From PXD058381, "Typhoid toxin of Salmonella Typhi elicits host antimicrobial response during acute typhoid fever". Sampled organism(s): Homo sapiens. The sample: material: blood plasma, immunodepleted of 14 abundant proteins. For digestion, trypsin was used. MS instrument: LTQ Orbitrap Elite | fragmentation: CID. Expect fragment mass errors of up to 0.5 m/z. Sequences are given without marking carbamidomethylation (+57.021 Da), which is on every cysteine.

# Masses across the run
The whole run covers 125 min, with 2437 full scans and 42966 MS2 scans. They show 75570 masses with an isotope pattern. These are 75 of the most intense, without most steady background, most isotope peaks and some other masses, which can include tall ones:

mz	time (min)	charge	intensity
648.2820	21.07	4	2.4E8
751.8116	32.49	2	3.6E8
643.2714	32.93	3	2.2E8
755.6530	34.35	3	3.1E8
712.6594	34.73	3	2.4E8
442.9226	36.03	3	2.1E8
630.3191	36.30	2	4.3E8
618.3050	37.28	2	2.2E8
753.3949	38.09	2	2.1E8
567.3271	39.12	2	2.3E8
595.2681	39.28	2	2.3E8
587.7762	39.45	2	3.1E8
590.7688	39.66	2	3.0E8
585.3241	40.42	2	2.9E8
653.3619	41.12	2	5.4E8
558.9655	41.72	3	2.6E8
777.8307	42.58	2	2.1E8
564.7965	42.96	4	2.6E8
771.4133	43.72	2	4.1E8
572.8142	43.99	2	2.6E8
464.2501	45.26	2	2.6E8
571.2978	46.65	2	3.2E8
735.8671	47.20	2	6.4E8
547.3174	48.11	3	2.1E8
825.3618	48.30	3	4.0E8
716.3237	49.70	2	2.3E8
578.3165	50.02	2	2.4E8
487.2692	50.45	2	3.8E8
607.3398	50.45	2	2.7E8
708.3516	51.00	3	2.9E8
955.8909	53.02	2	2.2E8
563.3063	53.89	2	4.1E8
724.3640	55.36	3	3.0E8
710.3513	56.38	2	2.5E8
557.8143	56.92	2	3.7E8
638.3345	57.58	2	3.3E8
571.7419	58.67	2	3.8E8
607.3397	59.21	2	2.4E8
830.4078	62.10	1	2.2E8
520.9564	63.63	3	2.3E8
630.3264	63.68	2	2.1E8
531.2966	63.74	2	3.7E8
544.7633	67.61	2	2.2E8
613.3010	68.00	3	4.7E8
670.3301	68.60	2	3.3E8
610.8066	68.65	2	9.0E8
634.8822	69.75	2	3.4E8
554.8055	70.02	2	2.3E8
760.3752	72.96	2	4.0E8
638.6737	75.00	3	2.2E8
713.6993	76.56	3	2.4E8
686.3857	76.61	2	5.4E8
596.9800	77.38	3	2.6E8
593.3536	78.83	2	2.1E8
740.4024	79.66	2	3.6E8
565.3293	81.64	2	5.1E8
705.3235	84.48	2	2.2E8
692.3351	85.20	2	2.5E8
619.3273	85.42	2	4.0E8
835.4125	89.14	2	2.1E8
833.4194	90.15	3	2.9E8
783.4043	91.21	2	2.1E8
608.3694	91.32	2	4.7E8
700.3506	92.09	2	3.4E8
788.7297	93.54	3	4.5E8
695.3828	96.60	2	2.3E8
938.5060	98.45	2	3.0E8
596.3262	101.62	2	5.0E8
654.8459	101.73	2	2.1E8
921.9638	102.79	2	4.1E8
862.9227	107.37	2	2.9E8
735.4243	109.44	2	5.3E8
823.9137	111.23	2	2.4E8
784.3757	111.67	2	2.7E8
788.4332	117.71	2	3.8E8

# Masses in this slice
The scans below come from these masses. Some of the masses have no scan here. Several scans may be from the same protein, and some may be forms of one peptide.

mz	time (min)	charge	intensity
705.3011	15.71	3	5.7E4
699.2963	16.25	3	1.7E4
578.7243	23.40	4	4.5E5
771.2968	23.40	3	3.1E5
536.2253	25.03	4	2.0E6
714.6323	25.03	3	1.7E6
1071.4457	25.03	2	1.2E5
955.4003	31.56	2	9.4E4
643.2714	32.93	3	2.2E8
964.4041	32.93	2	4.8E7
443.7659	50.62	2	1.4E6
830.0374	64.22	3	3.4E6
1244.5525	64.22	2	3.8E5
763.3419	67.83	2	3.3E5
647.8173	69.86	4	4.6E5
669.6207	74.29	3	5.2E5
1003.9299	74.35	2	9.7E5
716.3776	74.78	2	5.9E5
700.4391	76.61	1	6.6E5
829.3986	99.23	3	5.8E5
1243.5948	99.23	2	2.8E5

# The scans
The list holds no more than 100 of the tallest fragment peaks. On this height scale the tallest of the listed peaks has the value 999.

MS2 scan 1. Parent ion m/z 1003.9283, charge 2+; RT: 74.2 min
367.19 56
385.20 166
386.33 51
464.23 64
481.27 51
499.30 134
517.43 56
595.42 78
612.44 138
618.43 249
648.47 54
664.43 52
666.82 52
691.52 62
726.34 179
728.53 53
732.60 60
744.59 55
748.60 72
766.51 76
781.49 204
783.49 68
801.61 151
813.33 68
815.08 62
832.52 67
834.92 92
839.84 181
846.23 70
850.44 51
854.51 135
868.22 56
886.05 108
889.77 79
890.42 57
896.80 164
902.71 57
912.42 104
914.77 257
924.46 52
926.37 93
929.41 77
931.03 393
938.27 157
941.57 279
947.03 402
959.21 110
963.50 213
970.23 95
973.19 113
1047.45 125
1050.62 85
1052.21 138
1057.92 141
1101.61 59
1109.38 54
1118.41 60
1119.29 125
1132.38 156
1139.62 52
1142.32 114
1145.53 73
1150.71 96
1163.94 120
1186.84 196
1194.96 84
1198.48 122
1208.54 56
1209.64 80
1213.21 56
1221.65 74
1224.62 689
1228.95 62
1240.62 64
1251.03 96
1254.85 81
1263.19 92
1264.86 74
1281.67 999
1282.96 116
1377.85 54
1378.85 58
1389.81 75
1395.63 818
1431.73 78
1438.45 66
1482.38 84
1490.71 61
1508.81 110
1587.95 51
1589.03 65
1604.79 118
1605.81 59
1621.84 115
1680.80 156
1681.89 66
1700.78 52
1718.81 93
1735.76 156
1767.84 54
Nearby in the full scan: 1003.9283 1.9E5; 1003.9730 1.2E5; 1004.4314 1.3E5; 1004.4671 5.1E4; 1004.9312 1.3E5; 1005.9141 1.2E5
Assignment: NPDGDINGPWCYTMNPR
Posterior probability: 0.99
Competing matches: none found
Fragment matches: 1281.67: y10, 1395.63: y11, 1224.62: y9, 947.03: y16(2+), 941.57: y7, 618.43: y5, 781.49: y6, 726.34: b7, 1735.76: b15, 1680.80: y14, 612.44: b6, 499.30: b5, 1604.79: b14-17, 1621.84: b14, 1508.81: y12, 1718.81: b15-17, 1209.64: b11-17, 595.42: b6-17, 766.51: b8-17, 1389.81: b12, 783.49: b8, 1681.89: y14+i, 1490.71: b13, 367.19: b4-17, 1208.54: b11-18, 517.43: y4, 924.46: y7-17, 481.27: b5-18, 386.33: y3

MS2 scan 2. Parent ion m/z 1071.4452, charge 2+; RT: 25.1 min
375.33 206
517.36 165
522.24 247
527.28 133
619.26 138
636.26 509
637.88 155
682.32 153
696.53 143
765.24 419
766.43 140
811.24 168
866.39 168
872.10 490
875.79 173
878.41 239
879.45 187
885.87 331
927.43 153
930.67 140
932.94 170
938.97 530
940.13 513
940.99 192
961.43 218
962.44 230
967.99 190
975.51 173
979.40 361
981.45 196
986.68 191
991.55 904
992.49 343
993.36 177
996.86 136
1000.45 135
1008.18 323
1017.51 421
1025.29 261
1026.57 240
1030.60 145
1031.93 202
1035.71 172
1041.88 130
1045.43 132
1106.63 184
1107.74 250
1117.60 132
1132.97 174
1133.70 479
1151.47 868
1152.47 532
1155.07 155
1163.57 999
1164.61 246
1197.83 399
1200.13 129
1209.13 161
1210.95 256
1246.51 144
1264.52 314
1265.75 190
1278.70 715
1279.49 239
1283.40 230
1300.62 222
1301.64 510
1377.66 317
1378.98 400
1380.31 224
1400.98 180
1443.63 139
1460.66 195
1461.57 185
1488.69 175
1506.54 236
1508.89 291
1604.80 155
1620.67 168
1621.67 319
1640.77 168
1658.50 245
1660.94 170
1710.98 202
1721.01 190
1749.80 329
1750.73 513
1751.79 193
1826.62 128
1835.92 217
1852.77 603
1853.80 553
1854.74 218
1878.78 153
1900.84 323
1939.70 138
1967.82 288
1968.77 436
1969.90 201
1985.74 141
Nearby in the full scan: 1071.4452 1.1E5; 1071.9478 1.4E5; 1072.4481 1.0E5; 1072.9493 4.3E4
Assignment: (+27.99)-VHKECCHGDLLECADDR
Posterior probability: 0.80
Competing matches: another sequence or form (prob. 0.20)
Fragment matches: 1163.57: y10, 991.55: y8, 1151.47: b9, 1852.77: b15, 1853.80: b15+i, 1152.47: b9+i, 636.26: y5, 765.24: y6, 979.40: b7, 992.49: y8+i, 1749.80: y14, 1008.18: y16(2+), 1377.66: b11, 1264.52: b10, 1967.82: b16, 522.24: b4, 1164.61: y10+i, 878.41: y7, 1506.54: b12, 962.44: b7-17, 1300.62: y11, 961.43: b7-18, 375.33: b3-18, 1460.66: y12, 1461.57: y12+i, 1106.63: y9, 1488.69: b12-18, 1620.67: y13, 682.32: b5, 1246.51: b10-18, 766.43: y6+i, 1443.63: y12-17, 619.26: y5-17

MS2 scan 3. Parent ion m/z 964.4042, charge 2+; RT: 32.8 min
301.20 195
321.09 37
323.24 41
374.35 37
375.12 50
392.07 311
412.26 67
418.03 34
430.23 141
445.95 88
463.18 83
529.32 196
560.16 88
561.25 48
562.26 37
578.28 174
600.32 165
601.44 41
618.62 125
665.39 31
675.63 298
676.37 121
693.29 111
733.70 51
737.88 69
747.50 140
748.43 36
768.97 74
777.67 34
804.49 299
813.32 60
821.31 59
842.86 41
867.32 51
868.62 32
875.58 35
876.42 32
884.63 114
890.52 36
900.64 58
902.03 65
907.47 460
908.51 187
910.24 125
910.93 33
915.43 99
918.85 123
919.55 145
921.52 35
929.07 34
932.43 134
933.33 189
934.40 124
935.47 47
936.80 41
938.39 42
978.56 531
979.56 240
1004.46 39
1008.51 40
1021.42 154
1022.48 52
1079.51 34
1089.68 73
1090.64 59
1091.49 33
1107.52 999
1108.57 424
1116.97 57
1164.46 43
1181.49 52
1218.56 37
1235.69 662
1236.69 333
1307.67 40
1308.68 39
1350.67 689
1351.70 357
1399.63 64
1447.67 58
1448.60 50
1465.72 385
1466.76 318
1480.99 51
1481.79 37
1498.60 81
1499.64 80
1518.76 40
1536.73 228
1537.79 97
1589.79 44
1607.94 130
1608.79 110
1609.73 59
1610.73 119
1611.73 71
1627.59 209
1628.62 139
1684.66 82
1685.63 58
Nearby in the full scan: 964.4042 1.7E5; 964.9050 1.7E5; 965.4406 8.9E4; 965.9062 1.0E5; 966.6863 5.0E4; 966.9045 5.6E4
Assignment: CCAADDKEACFAVEGPK
Posterior probability: 0.99
Competing matches: none found
Fragment matches: 1107.52: y10, 1350.67: y12, 1235.69: y11, 978.56: y9, 907.47: y8, 1108.57: y10+i, 1465.72: y13, 1351.70: y12+i, 1236.69: y11+i, 1466.76: y13+i, 392.07: b3, 804.49: y15(2+), 979.56: y9+i, 1536.73: y14, 1627.59: b14, 529.32: y5, 301.20: y3, 933.33: b8-17, 908.51: y8+i, 578.28: b5, 600.32: y6, 1021.42: b9, 430.23: y4, 747.50: y7, 1628.62: b14+i, 932.43: b8-18, 1607.94: y15, 618.62: y11(2+), 934.40: b8-17+i, 884.63: y16(2+), 693.29: b6, 1608.79: y15+i, 1537.79: y14+i, 560.16: b5-18, 463.18: b4, 1684.66: b15, 1498.60: b13, 1499.64: b13+i, 768.97: y14(2+), 412.26: y4-18, 1399.63: b12, 821.31: b7, 1447.67: y13-18, 1685.63: b15+i, 1181.49: b10, 1022.48: b9+i, 375.12: b3-17, 1589.79: y15-18, 1164.46: b10-17, 601.44: y6+i, 1518.76: y14-18, 1004.46: b9-17, 321.09: b2, 1218.56: y11-17, 890.52: y8-17, 748.43: y7+i

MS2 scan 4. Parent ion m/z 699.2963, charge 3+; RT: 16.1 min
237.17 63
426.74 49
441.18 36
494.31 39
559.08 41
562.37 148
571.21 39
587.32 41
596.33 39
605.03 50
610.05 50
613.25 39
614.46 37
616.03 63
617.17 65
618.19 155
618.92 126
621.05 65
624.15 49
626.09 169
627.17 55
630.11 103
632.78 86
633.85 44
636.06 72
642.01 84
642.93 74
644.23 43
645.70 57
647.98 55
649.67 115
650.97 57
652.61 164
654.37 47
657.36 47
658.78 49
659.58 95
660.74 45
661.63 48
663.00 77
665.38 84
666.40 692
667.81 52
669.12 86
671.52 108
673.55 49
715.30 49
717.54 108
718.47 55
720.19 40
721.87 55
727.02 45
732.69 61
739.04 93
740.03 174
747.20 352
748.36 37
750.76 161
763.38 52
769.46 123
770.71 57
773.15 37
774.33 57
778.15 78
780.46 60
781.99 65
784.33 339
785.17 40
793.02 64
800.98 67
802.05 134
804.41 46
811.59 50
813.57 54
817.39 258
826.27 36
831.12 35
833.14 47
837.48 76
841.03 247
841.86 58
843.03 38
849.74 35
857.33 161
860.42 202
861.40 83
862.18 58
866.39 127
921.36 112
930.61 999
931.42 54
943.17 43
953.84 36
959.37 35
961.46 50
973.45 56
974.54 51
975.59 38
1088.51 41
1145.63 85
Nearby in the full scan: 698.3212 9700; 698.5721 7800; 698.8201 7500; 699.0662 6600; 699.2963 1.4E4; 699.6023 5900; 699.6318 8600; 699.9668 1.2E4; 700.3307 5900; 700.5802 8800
Assignment: VHKECCHGDLLECAD(-18.01)DR
Posterior probability: 0.45
Competing matches: VHKECCHGDLLECADD(-18.01)R (prob. 0.45)
The doubt is over which residue is modified.
Fragment matches (first sequence): 930.61: y15(2+), 666.40: y16(3+) or b11-18(2+), 747.20: y6, 860.42: y7, 740.03: b12(2+), 857.33: y14-18(2+), 618.19: y5, 562.37: b9(2+), 802.05: y13(2+), 866.39: y14(2+), 618.92: b10(2+), 921.36: y15-18(2+), 632.78: y11-18(2+), 1145.63: y10, 642.01: y11(2+), 861.40: y7+i, 237.17: b2, 973.45: y8, 654.37: b5, 1088.51: y9, 494.31: b4, 748.36: y6+i

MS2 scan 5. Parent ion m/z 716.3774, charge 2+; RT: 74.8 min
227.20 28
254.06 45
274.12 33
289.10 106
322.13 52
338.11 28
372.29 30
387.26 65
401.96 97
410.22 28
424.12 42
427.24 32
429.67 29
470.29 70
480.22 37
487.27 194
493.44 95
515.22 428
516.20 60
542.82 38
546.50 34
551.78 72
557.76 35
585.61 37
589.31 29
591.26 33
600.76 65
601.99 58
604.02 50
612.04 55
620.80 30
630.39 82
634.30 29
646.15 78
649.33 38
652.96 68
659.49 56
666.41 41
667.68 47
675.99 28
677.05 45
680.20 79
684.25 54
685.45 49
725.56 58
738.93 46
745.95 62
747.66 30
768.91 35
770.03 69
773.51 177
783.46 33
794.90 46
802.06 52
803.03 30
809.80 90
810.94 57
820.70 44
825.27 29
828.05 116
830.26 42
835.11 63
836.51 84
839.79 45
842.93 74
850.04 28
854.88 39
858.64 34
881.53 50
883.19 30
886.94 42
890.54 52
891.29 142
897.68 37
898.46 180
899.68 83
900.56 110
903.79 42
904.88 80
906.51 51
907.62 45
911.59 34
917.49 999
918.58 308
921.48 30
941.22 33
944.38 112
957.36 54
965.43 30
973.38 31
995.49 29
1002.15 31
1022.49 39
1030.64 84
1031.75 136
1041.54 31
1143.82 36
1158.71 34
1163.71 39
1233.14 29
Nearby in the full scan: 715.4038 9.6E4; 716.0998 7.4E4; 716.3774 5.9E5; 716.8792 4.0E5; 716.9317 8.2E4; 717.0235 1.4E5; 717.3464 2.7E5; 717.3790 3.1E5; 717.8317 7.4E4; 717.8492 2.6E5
Assignment: unidentified

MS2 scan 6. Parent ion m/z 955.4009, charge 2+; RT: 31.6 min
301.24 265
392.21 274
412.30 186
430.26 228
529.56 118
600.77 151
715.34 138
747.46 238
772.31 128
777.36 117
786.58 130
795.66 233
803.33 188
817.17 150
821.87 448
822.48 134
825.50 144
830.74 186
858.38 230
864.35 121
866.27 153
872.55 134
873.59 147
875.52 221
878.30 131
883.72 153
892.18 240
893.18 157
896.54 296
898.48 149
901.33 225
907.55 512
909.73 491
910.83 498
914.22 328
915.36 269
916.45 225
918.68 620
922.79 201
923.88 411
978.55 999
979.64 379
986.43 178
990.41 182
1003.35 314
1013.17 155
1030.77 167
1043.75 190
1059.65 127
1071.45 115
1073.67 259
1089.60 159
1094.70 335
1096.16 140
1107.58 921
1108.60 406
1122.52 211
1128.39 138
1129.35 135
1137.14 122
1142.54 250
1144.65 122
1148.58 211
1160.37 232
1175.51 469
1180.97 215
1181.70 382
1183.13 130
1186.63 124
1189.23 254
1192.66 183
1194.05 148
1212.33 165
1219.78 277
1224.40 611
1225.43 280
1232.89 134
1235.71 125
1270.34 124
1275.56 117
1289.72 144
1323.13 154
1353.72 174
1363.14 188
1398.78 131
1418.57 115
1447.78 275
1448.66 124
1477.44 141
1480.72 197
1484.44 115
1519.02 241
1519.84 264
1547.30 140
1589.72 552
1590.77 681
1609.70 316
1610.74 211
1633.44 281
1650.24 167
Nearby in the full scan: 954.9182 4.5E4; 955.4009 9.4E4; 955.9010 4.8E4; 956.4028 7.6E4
Assignment: CCAAD(-18.01)DKEACFAVEGPK
Posterior probability: 0.40
Competing matches: CCAADD(-18.01)KEACFAVEGPK (prob. 0.40); another sequence or form (prob. 0.20)
The doubt is over which residue is modified.
Fragment matches (first sequence): 978.55: y9, 1107.58: y10, 1590.77: y15+i, 1589.72: y15, 907.55: y8, 1108.60: y10+i, 979.64: y9+i, 1609.70: b14, 1003.35: b9, 1447.78: y13, 392.21: b3, 301.24: y3, 747.46: y7, 795.66: y15(2+), 430.26: y4, 875.52: y16(2+), 1610.74: b14+i, 1480.72: b13, 803.33: b7, 412.30: y4-18, 986.43: b9-17, 1089.60: y10-18, 1235.71: y11, 1448.66: y13+i

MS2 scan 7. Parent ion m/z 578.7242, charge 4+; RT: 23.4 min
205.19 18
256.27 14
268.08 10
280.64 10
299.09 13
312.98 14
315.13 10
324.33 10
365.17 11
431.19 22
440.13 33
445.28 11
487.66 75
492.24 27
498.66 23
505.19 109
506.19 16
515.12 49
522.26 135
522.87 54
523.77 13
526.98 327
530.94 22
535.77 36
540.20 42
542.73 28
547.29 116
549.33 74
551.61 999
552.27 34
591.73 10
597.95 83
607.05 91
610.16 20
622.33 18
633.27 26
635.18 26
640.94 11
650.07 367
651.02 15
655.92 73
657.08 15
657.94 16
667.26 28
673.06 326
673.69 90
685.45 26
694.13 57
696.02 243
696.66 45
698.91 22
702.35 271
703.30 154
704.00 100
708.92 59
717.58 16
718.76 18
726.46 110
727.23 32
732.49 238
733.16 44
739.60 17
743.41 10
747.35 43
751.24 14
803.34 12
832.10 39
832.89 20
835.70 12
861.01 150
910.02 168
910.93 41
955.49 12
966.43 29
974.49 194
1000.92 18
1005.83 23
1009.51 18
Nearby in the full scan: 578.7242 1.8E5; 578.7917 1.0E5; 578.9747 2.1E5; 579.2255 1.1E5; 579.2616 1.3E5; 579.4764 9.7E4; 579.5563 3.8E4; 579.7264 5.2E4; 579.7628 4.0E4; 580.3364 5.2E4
Assignment: NSWGHHDCSHEEDAGVECSV
Posterior probability: 0.95
Competing matches: none found
Fragment matches: 650.07: y6 or b17(3+), 702.35: b6-17, 732.49: b19(3+), 974.49: b17(2+), 910.02: b16(2+), 703.30: b6-17+i, 607.05: b16(3+) or y11-18(2+), 832.10: b14(2+)

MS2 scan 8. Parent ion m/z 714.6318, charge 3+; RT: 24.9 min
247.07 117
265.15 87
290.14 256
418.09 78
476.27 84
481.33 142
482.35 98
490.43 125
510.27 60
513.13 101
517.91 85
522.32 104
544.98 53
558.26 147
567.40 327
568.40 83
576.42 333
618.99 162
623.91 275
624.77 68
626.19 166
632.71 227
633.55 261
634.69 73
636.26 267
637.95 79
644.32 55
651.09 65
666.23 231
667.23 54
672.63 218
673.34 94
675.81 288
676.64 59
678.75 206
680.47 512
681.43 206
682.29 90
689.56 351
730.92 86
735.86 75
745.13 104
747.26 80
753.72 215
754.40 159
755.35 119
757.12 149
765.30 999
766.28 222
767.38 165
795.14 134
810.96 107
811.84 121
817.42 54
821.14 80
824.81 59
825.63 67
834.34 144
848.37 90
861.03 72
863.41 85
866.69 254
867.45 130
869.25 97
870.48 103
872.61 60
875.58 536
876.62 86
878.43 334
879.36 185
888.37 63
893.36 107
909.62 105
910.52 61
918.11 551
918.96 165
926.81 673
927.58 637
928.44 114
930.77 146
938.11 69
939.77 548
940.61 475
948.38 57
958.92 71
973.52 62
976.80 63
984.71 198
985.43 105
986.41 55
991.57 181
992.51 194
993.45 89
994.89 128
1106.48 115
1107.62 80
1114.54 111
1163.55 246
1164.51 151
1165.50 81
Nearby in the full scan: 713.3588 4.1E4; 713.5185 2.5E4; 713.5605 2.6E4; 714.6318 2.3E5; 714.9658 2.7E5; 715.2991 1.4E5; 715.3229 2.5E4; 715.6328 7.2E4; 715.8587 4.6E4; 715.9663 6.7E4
Assignment: (+27.99)-VHKECCHGDLLECADDR
Posterior probability: 0.85
Competing matches: another sequence or form (prob. 0.15)
Fragment matches: 765.30: y6, 926.81: b15(2+), 918.11: b15-18(2+), 939.77: y15(2+), 875.58: y14(2+), 680.47: b11-18(2+), 689.56: b11(2+), 878.43: y7, 576.42: b9(2+), 567.40: b9-18(2+), 623.91: b10-18(2+), 636.26: y5, 290.14: y2, 1163.55: y10, 632.71: b10(2+), 766.28: y6+i, 879.36: y7+i, 1164.51: y10+i, 834.34: b13(2+), 490.43: b7(2+), 1106.48: y9, 810.96: y13(2+), 522.32: b4, 265.15: b2, 730.92: y12(2+), 476.27: y4, 1107.62: y9+i, 747.26: y6-18, 973.52: y8-18, 824.81: b13-18(2+)

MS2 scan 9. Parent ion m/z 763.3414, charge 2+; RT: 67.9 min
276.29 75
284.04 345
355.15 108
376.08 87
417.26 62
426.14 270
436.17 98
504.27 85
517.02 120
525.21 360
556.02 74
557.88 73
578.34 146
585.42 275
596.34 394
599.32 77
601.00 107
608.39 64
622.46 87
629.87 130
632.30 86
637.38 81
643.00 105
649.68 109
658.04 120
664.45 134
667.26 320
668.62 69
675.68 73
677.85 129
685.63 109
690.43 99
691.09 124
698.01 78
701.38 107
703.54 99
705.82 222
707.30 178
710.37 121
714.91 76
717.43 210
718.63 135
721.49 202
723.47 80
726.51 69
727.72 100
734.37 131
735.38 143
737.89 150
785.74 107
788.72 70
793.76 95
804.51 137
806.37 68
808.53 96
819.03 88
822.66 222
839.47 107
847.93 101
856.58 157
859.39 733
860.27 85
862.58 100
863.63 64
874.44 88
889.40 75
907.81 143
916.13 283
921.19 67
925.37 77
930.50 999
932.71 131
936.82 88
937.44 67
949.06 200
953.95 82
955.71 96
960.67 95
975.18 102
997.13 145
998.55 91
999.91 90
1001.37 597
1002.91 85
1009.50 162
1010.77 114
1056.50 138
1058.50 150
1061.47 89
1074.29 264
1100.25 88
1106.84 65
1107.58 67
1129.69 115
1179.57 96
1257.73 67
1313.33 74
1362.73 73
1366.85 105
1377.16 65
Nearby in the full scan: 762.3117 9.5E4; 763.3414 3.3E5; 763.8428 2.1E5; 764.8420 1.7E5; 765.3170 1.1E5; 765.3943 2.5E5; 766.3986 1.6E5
Assignment: not identified

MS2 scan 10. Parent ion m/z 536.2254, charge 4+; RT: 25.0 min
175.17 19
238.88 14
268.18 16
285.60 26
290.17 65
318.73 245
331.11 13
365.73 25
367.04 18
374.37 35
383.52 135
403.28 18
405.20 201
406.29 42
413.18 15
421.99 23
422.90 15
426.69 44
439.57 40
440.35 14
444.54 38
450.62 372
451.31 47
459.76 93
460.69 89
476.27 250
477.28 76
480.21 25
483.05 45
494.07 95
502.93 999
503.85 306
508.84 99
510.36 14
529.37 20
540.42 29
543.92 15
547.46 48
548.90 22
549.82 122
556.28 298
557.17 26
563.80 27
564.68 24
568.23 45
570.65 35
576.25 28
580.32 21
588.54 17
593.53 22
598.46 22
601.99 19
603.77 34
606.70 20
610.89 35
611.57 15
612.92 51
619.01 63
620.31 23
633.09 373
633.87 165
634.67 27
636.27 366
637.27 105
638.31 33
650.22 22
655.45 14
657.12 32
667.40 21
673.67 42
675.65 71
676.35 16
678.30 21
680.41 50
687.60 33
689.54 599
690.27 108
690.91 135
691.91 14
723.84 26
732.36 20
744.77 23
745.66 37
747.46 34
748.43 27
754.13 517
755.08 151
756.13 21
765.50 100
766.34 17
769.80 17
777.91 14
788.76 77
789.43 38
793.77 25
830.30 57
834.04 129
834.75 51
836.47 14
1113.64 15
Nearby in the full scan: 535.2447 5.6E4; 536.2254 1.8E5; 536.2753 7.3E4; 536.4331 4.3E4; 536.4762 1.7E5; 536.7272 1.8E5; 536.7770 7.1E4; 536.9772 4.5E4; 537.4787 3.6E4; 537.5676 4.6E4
Assignment: no peptide assigned

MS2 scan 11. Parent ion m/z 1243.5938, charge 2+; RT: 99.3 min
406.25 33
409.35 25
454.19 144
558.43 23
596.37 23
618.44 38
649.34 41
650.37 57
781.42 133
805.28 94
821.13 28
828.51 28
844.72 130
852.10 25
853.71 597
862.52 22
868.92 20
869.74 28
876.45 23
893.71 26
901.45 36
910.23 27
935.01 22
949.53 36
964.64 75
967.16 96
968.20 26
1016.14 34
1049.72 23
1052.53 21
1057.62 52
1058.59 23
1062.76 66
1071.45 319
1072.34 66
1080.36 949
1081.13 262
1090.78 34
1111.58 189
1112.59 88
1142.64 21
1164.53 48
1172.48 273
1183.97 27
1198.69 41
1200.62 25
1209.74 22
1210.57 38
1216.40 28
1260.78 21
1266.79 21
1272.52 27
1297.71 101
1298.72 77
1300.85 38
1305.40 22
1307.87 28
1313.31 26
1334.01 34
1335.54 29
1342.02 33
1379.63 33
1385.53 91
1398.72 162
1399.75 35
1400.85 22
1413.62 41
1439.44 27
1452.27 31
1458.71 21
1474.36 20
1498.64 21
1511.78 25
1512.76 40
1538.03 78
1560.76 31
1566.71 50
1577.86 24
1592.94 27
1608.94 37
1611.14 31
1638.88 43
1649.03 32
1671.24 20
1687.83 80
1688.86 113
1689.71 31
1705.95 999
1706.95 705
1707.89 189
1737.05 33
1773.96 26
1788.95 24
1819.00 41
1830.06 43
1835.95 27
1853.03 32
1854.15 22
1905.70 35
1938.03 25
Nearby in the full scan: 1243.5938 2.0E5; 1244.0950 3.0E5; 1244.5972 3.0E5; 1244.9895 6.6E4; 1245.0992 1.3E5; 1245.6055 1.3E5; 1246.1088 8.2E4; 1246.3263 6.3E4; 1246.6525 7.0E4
Assignment: (+27.99)-DAIPENLPPLTADFAEDKDVCK
Posterior probability: 0.85
Competing matches: another sequence or form (prob. 0.15)
Fragment matches: 1705.95: y15, 1080.36: y19(2+), 1706.95: y15+i, 853.71: y15(2+), 1071.45: y19-18(2+) or b10-17, 1172.48: y21(2+), 1111.58: y9, 1398.72: y12, 781.42: b7, 844.72: y15-18(2+), 1688.86: y15-17, 1297.71: y11, 967.16: y17(2+), 805.28: y14(2+), 1112.59: y9+i, 1687.83: y15-18, 1298.72: y11+i, 964.64: y8, 650.37: b6-18, 1819.00: y16, 1608.94: y14, 1399.75: y12+i, 406.25: y3, 1689.71: y15-17+i, 1511.78: y13, 1938.03: a18, 876.45: y7-17, 1260.78: b12

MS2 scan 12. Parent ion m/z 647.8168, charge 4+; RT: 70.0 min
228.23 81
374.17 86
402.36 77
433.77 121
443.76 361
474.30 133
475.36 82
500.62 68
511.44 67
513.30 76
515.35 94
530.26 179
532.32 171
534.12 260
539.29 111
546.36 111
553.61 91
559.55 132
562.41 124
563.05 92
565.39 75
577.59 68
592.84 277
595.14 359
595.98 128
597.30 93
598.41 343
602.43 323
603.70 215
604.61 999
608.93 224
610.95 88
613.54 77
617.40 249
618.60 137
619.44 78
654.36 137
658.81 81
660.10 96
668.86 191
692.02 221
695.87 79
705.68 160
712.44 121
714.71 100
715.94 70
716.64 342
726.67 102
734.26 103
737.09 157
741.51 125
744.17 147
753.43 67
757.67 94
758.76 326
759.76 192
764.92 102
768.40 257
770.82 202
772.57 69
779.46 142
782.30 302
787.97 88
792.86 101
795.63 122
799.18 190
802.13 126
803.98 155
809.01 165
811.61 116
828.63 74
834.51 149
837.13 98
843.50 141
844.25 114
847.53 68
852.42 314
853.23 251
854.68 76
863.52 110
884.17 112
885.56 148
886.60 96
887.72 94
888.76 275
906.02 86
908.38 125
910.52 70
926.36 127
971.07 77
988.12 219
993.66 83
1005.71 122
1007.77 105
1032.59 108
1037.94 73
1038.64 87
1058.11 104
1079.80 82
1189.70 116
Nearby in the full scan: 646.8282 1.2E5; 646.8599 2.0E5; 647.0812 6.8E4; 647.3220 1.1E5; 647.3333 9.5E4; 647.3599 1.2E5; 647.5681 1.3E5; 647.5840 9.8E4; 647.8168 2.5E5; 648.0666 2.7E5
Assignment: CPGSIVGGCVAHPHSWPWQVSLR with an M+1 precursor
Posterior probability: 0.75
Competing matches: CPGSIVGGCVAHPHSWPWQ(+0.98)VSLR (prob. 0.05); another sequence or form (prob. 0.20)
The 1 Da shift has two readings: isotope or deamidation.
Fragment matches (first sequence): 598.41: b12(2+), 758.76: b15(2+) or y20(3+), 602.43: y5, 885.56: y7, 474.30: y4, 886.60: y7+i, 515.35: b5, 993.66: b18(2+), 402.36: b4

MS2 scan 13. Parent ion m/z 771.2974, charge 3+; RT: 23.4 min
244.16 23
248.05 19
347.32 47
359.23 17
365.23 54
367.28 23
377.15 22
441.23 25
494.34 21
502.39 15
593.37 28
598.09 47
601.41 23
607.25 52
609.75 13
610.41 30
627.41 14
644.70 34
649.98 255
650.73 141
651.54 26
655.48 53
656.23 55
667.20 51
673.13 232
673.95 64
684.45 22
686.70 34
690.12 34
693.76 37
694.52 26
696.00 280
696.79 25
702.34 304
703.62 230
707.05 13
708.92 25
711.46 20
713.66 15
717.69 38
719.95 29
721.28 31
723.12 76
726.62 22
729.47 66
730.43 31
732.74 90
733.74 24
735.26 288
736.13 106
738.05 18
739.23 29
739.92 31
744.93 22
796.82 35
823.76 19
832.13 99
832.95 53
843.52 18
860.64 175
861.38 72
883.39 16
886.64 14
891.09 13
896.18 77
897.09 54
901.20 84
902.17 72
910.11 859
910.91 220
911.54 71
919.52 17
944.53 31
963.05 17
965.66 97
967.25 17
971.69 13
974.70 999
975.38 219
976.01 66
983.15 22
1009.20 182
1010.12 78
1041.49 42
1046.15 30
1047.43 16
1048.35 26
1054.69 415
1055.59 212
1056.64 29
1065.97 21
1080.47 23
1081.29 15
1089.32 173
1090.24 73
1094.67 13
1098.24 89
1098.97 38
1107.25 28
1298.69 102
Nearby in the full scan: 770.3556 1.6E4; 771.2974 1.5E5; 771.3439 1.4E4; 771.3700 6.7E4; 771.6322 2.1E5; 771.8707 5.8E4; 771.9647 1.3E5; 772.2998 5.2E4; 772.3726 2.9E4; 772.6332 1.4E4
The same neutral mass as scan 7, at another charge and at about the same time. Shared peaks include that scan's b14(2+), b16(2+), b17(2+) and b19(3+).
Assignment: NSWGHHDCSHEEDAGVECSV
Posterior probability: 0.99
Competing matches: none found
Fragment matches: 974.70: b17(2+), 910.11: b16(2+), 1054.69: b18(2+), 702.34: b6-17, 703.62: b18(3+) or y7-18, 860.64: b15(2+), 1089.32: b19-18(2+), 832.13: b14(2+), 965.66: y9, 732.74: b19(3+), 1098.24: b19(2+), 901.20: b16-18(2+), 365.23: y3, 347.32: y3-18, 593.37: y5, 494.34: y4, 1094.67: y10

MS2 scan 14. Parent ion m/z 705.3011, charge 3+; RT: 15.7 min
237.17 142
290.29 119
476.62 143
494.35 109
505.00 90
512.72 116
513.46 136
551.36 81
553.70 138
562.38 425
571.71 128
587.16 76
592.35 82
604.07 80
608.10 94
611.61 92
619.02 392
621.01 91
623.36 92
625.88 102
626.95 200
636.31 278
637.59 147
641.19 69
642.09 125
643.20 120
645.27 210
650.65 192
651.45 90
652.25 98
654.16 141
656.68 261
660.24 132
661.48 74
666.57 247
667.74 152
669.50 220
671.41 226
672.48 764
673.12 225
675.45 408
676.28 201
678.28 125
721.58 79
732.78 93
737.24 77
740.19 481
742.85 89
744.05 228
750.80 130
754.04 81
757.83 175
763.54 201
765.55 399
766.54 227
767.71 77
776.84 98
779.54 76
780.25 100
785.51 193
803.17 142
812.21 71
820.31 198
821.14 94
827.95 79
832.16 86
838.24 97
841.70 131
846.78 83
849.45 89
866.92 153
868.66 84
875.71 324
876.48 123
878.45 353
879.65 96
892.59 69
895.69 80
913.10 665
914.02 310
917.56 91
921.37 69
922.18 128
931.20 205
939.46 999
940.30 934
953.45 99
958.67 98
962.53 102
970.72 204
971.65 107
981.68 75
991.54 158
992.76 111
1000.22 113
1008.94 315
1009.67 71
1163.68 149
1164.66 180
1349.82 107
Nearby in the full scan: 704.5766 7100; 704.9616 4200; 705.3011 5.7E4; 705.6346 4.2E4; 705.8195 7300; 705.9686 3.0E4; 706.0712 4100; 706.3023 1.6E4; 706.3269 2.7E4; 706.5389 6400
Relative to scan 8, the neutral mass is about 27.99 Da lighter. The peaks in common include that scan's y2, y5, y6, y7, y10, y14(2+) and y15(2+). Shifted by that mass, divided by the ion's charge: scan 8's b2 to 237.17, b4 to 494.35, b9(2+) to 562.38, b10(2+) to 619.02, b11(2+) to 675.45.
Assignment: VHKECCHGDLLECADDR
Posterior probability: 0.99
Competing matches: none found
Fragment matches: 939.46: y15(2+), 672.48: y16(3+), 913.10: b15(2+), 740.19: b12(2+), 562.38: b9(2+), 675.45: b11(2+), 765.55: y6, 619.02: b10(2+), 878.45: y7, 875.71: y14(2+), 636.31: y5, 766.54: y6+i, 970.72: b16(2+), 820.31: b13(2+), 991.54: y8, 1163.68: y10, 237.17: b2, 290.29: y2, 494.35: b4, 1349.82: b11, 505.00: b8(2+)

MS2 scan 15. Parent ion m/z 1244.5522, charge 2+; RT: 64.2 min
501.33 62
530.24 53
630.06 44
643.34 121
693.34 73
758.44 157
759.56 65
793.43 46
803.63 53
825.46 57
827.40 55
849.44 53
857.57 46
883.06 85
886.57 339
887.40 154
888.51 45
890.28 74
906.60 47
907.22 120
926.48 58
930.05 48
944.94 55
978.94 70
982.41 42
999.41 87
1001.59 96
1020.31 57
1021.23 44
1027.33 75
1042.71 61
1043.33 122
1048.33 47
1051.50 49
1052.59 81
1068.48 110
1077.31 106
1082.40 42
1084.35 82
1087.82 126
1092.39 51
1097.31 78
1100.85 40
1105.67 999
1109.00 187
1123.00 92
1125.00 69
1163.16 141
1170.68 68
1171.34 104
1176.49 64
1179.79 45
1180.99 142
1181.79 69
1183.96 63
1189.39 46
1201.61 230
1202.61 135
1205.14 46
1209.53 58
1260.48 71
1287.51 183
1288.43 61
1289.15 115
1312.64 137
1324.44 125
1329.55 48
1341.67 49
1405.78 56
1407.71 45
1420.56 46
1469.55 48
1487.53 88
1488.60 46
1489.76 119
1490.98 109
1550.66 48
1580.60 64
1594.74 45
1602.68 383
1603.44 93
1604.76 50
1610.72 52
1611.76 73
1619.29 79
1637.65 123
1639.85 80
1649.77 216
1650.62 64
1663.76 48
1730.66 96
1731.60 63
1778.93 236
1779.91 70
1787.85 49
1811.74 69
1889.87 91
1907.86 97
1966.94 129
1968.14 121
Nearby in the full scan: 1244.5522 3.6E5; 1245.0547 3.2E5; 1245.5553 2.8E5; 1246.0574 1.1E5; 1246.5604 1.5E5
Assignment: YN(+0.98)GVFQECCQAEDKGACLLPK
Posterior probability: 0.95
Competing matches: none found
Fragment matches: 1105.67: y19(2+), 1602.68: b13, 886.57: y8, 1778.93: y15, 1201.61: y11, 1649.77: y14, 1287.51: b10, 758.44: y7, 887.40: y8+i, 1163.16: y20(2+), 1312.64: y12-17, 1202.61: y11+i, 1489.76: y13, 1077.31: y18(2+), 1730.66: b14, 1001.59: y9, 1123.00: b19(2+), 1889.87: y16-17, 1487.53: b12, 999.41: b8, 693.34: b6-17, 1779.91: y15+i, 759.56: y7+i, 1650.62: y14+i, 1731.60: b14+i, 1288.43: b10+i, 825.46: y14(2+), 1787.85: b15, 1469.55: b12-18, 1488.60: b12+i, 982.41: b8-17

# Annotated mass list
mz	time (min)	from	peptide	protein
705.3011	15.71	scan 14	VHKECCHGDLLECADDR	ALB of Bos taurus, a contaminant
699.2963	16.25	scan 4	VHKECCHGDLLECAD(-18.01)DR (site uncertain)	ALB of Bos taurus, a contaminant
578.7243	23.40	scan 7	NSWGHHDCSHEEDAGVECSV	MARCO
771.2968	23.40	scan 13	NSWGHHDCSHEEDAGVECSV	MARCO
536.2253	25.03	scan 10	unknown	-
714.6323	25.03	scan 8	(+27.99)-VHKECCHGDLLECADDR	ALB of Bos taurus, a contaminant
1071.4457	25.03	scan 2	(+27.99)-VHKECCHGDLLECADDR (uncertain)	ALB of Bos taurus, a contaminant, if the peptide is right
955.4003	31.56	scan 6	CCAAD(-18.01)DKEACFAVEGPK (site uncertain)	ALB of Bos taurus, a contaminant
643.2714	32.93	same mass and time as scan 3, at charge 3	CCAADDKEACFAVEGPK	ALB of Bos taurus, a contaminant
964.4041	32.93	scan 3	CCAADDKEACFAVEGPK	ALB of Bos taurus, a contaminant
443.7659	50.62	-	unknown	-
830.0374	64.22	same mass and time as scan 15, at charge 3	YN(+0.98)GVFQECCQAEDKGACLLPK	ALB of Bos taurus, a contaminant
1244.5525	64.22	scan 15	YN(+0.98)GVFQECCQAEDKGACLLPK	ALB of Bos taurus, a contaminant
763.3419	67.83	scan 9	unknown	-
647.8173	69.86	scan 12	CPGSIVGGCVAHPHSWPWQVSLR with an M+1 precursor (uncertain)	LPA
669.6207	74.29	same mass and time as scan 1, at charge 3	NPDGDINGPWCYTMNPR	LPA
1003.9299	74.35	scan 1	NPDGDINGPWCYTMNPR	LPA
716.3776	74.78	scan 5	unknown	-
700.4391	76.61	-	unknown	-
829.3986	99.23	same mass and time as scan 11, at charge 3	(+27.99)-DAIPENLPPLTADFAEDKDVCK	ALB of Bos taurus, a contaminant
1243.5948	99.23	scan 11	(+27.99)-DAIPENLPPLTADFAEDKDVCK	ALB of Bos taurus, a contaminant

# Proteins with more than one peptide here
- Scans 1 and 12: 2 peptides of Apolipoprotein(a) (LPA, P08519). These scans cover residues 1772-1788 and 1816-1838 of its 2040 residues.
- Scans 3, 4, 6, 8, 11, 14 and 15: 4 peptides of Albumin (ALB, P02769, Bos taurus), a common contaminant. These scans cover residues 184-204, 264-280, 319-340 and 581-597 of its 607 residues. Scan 2 may belong here too.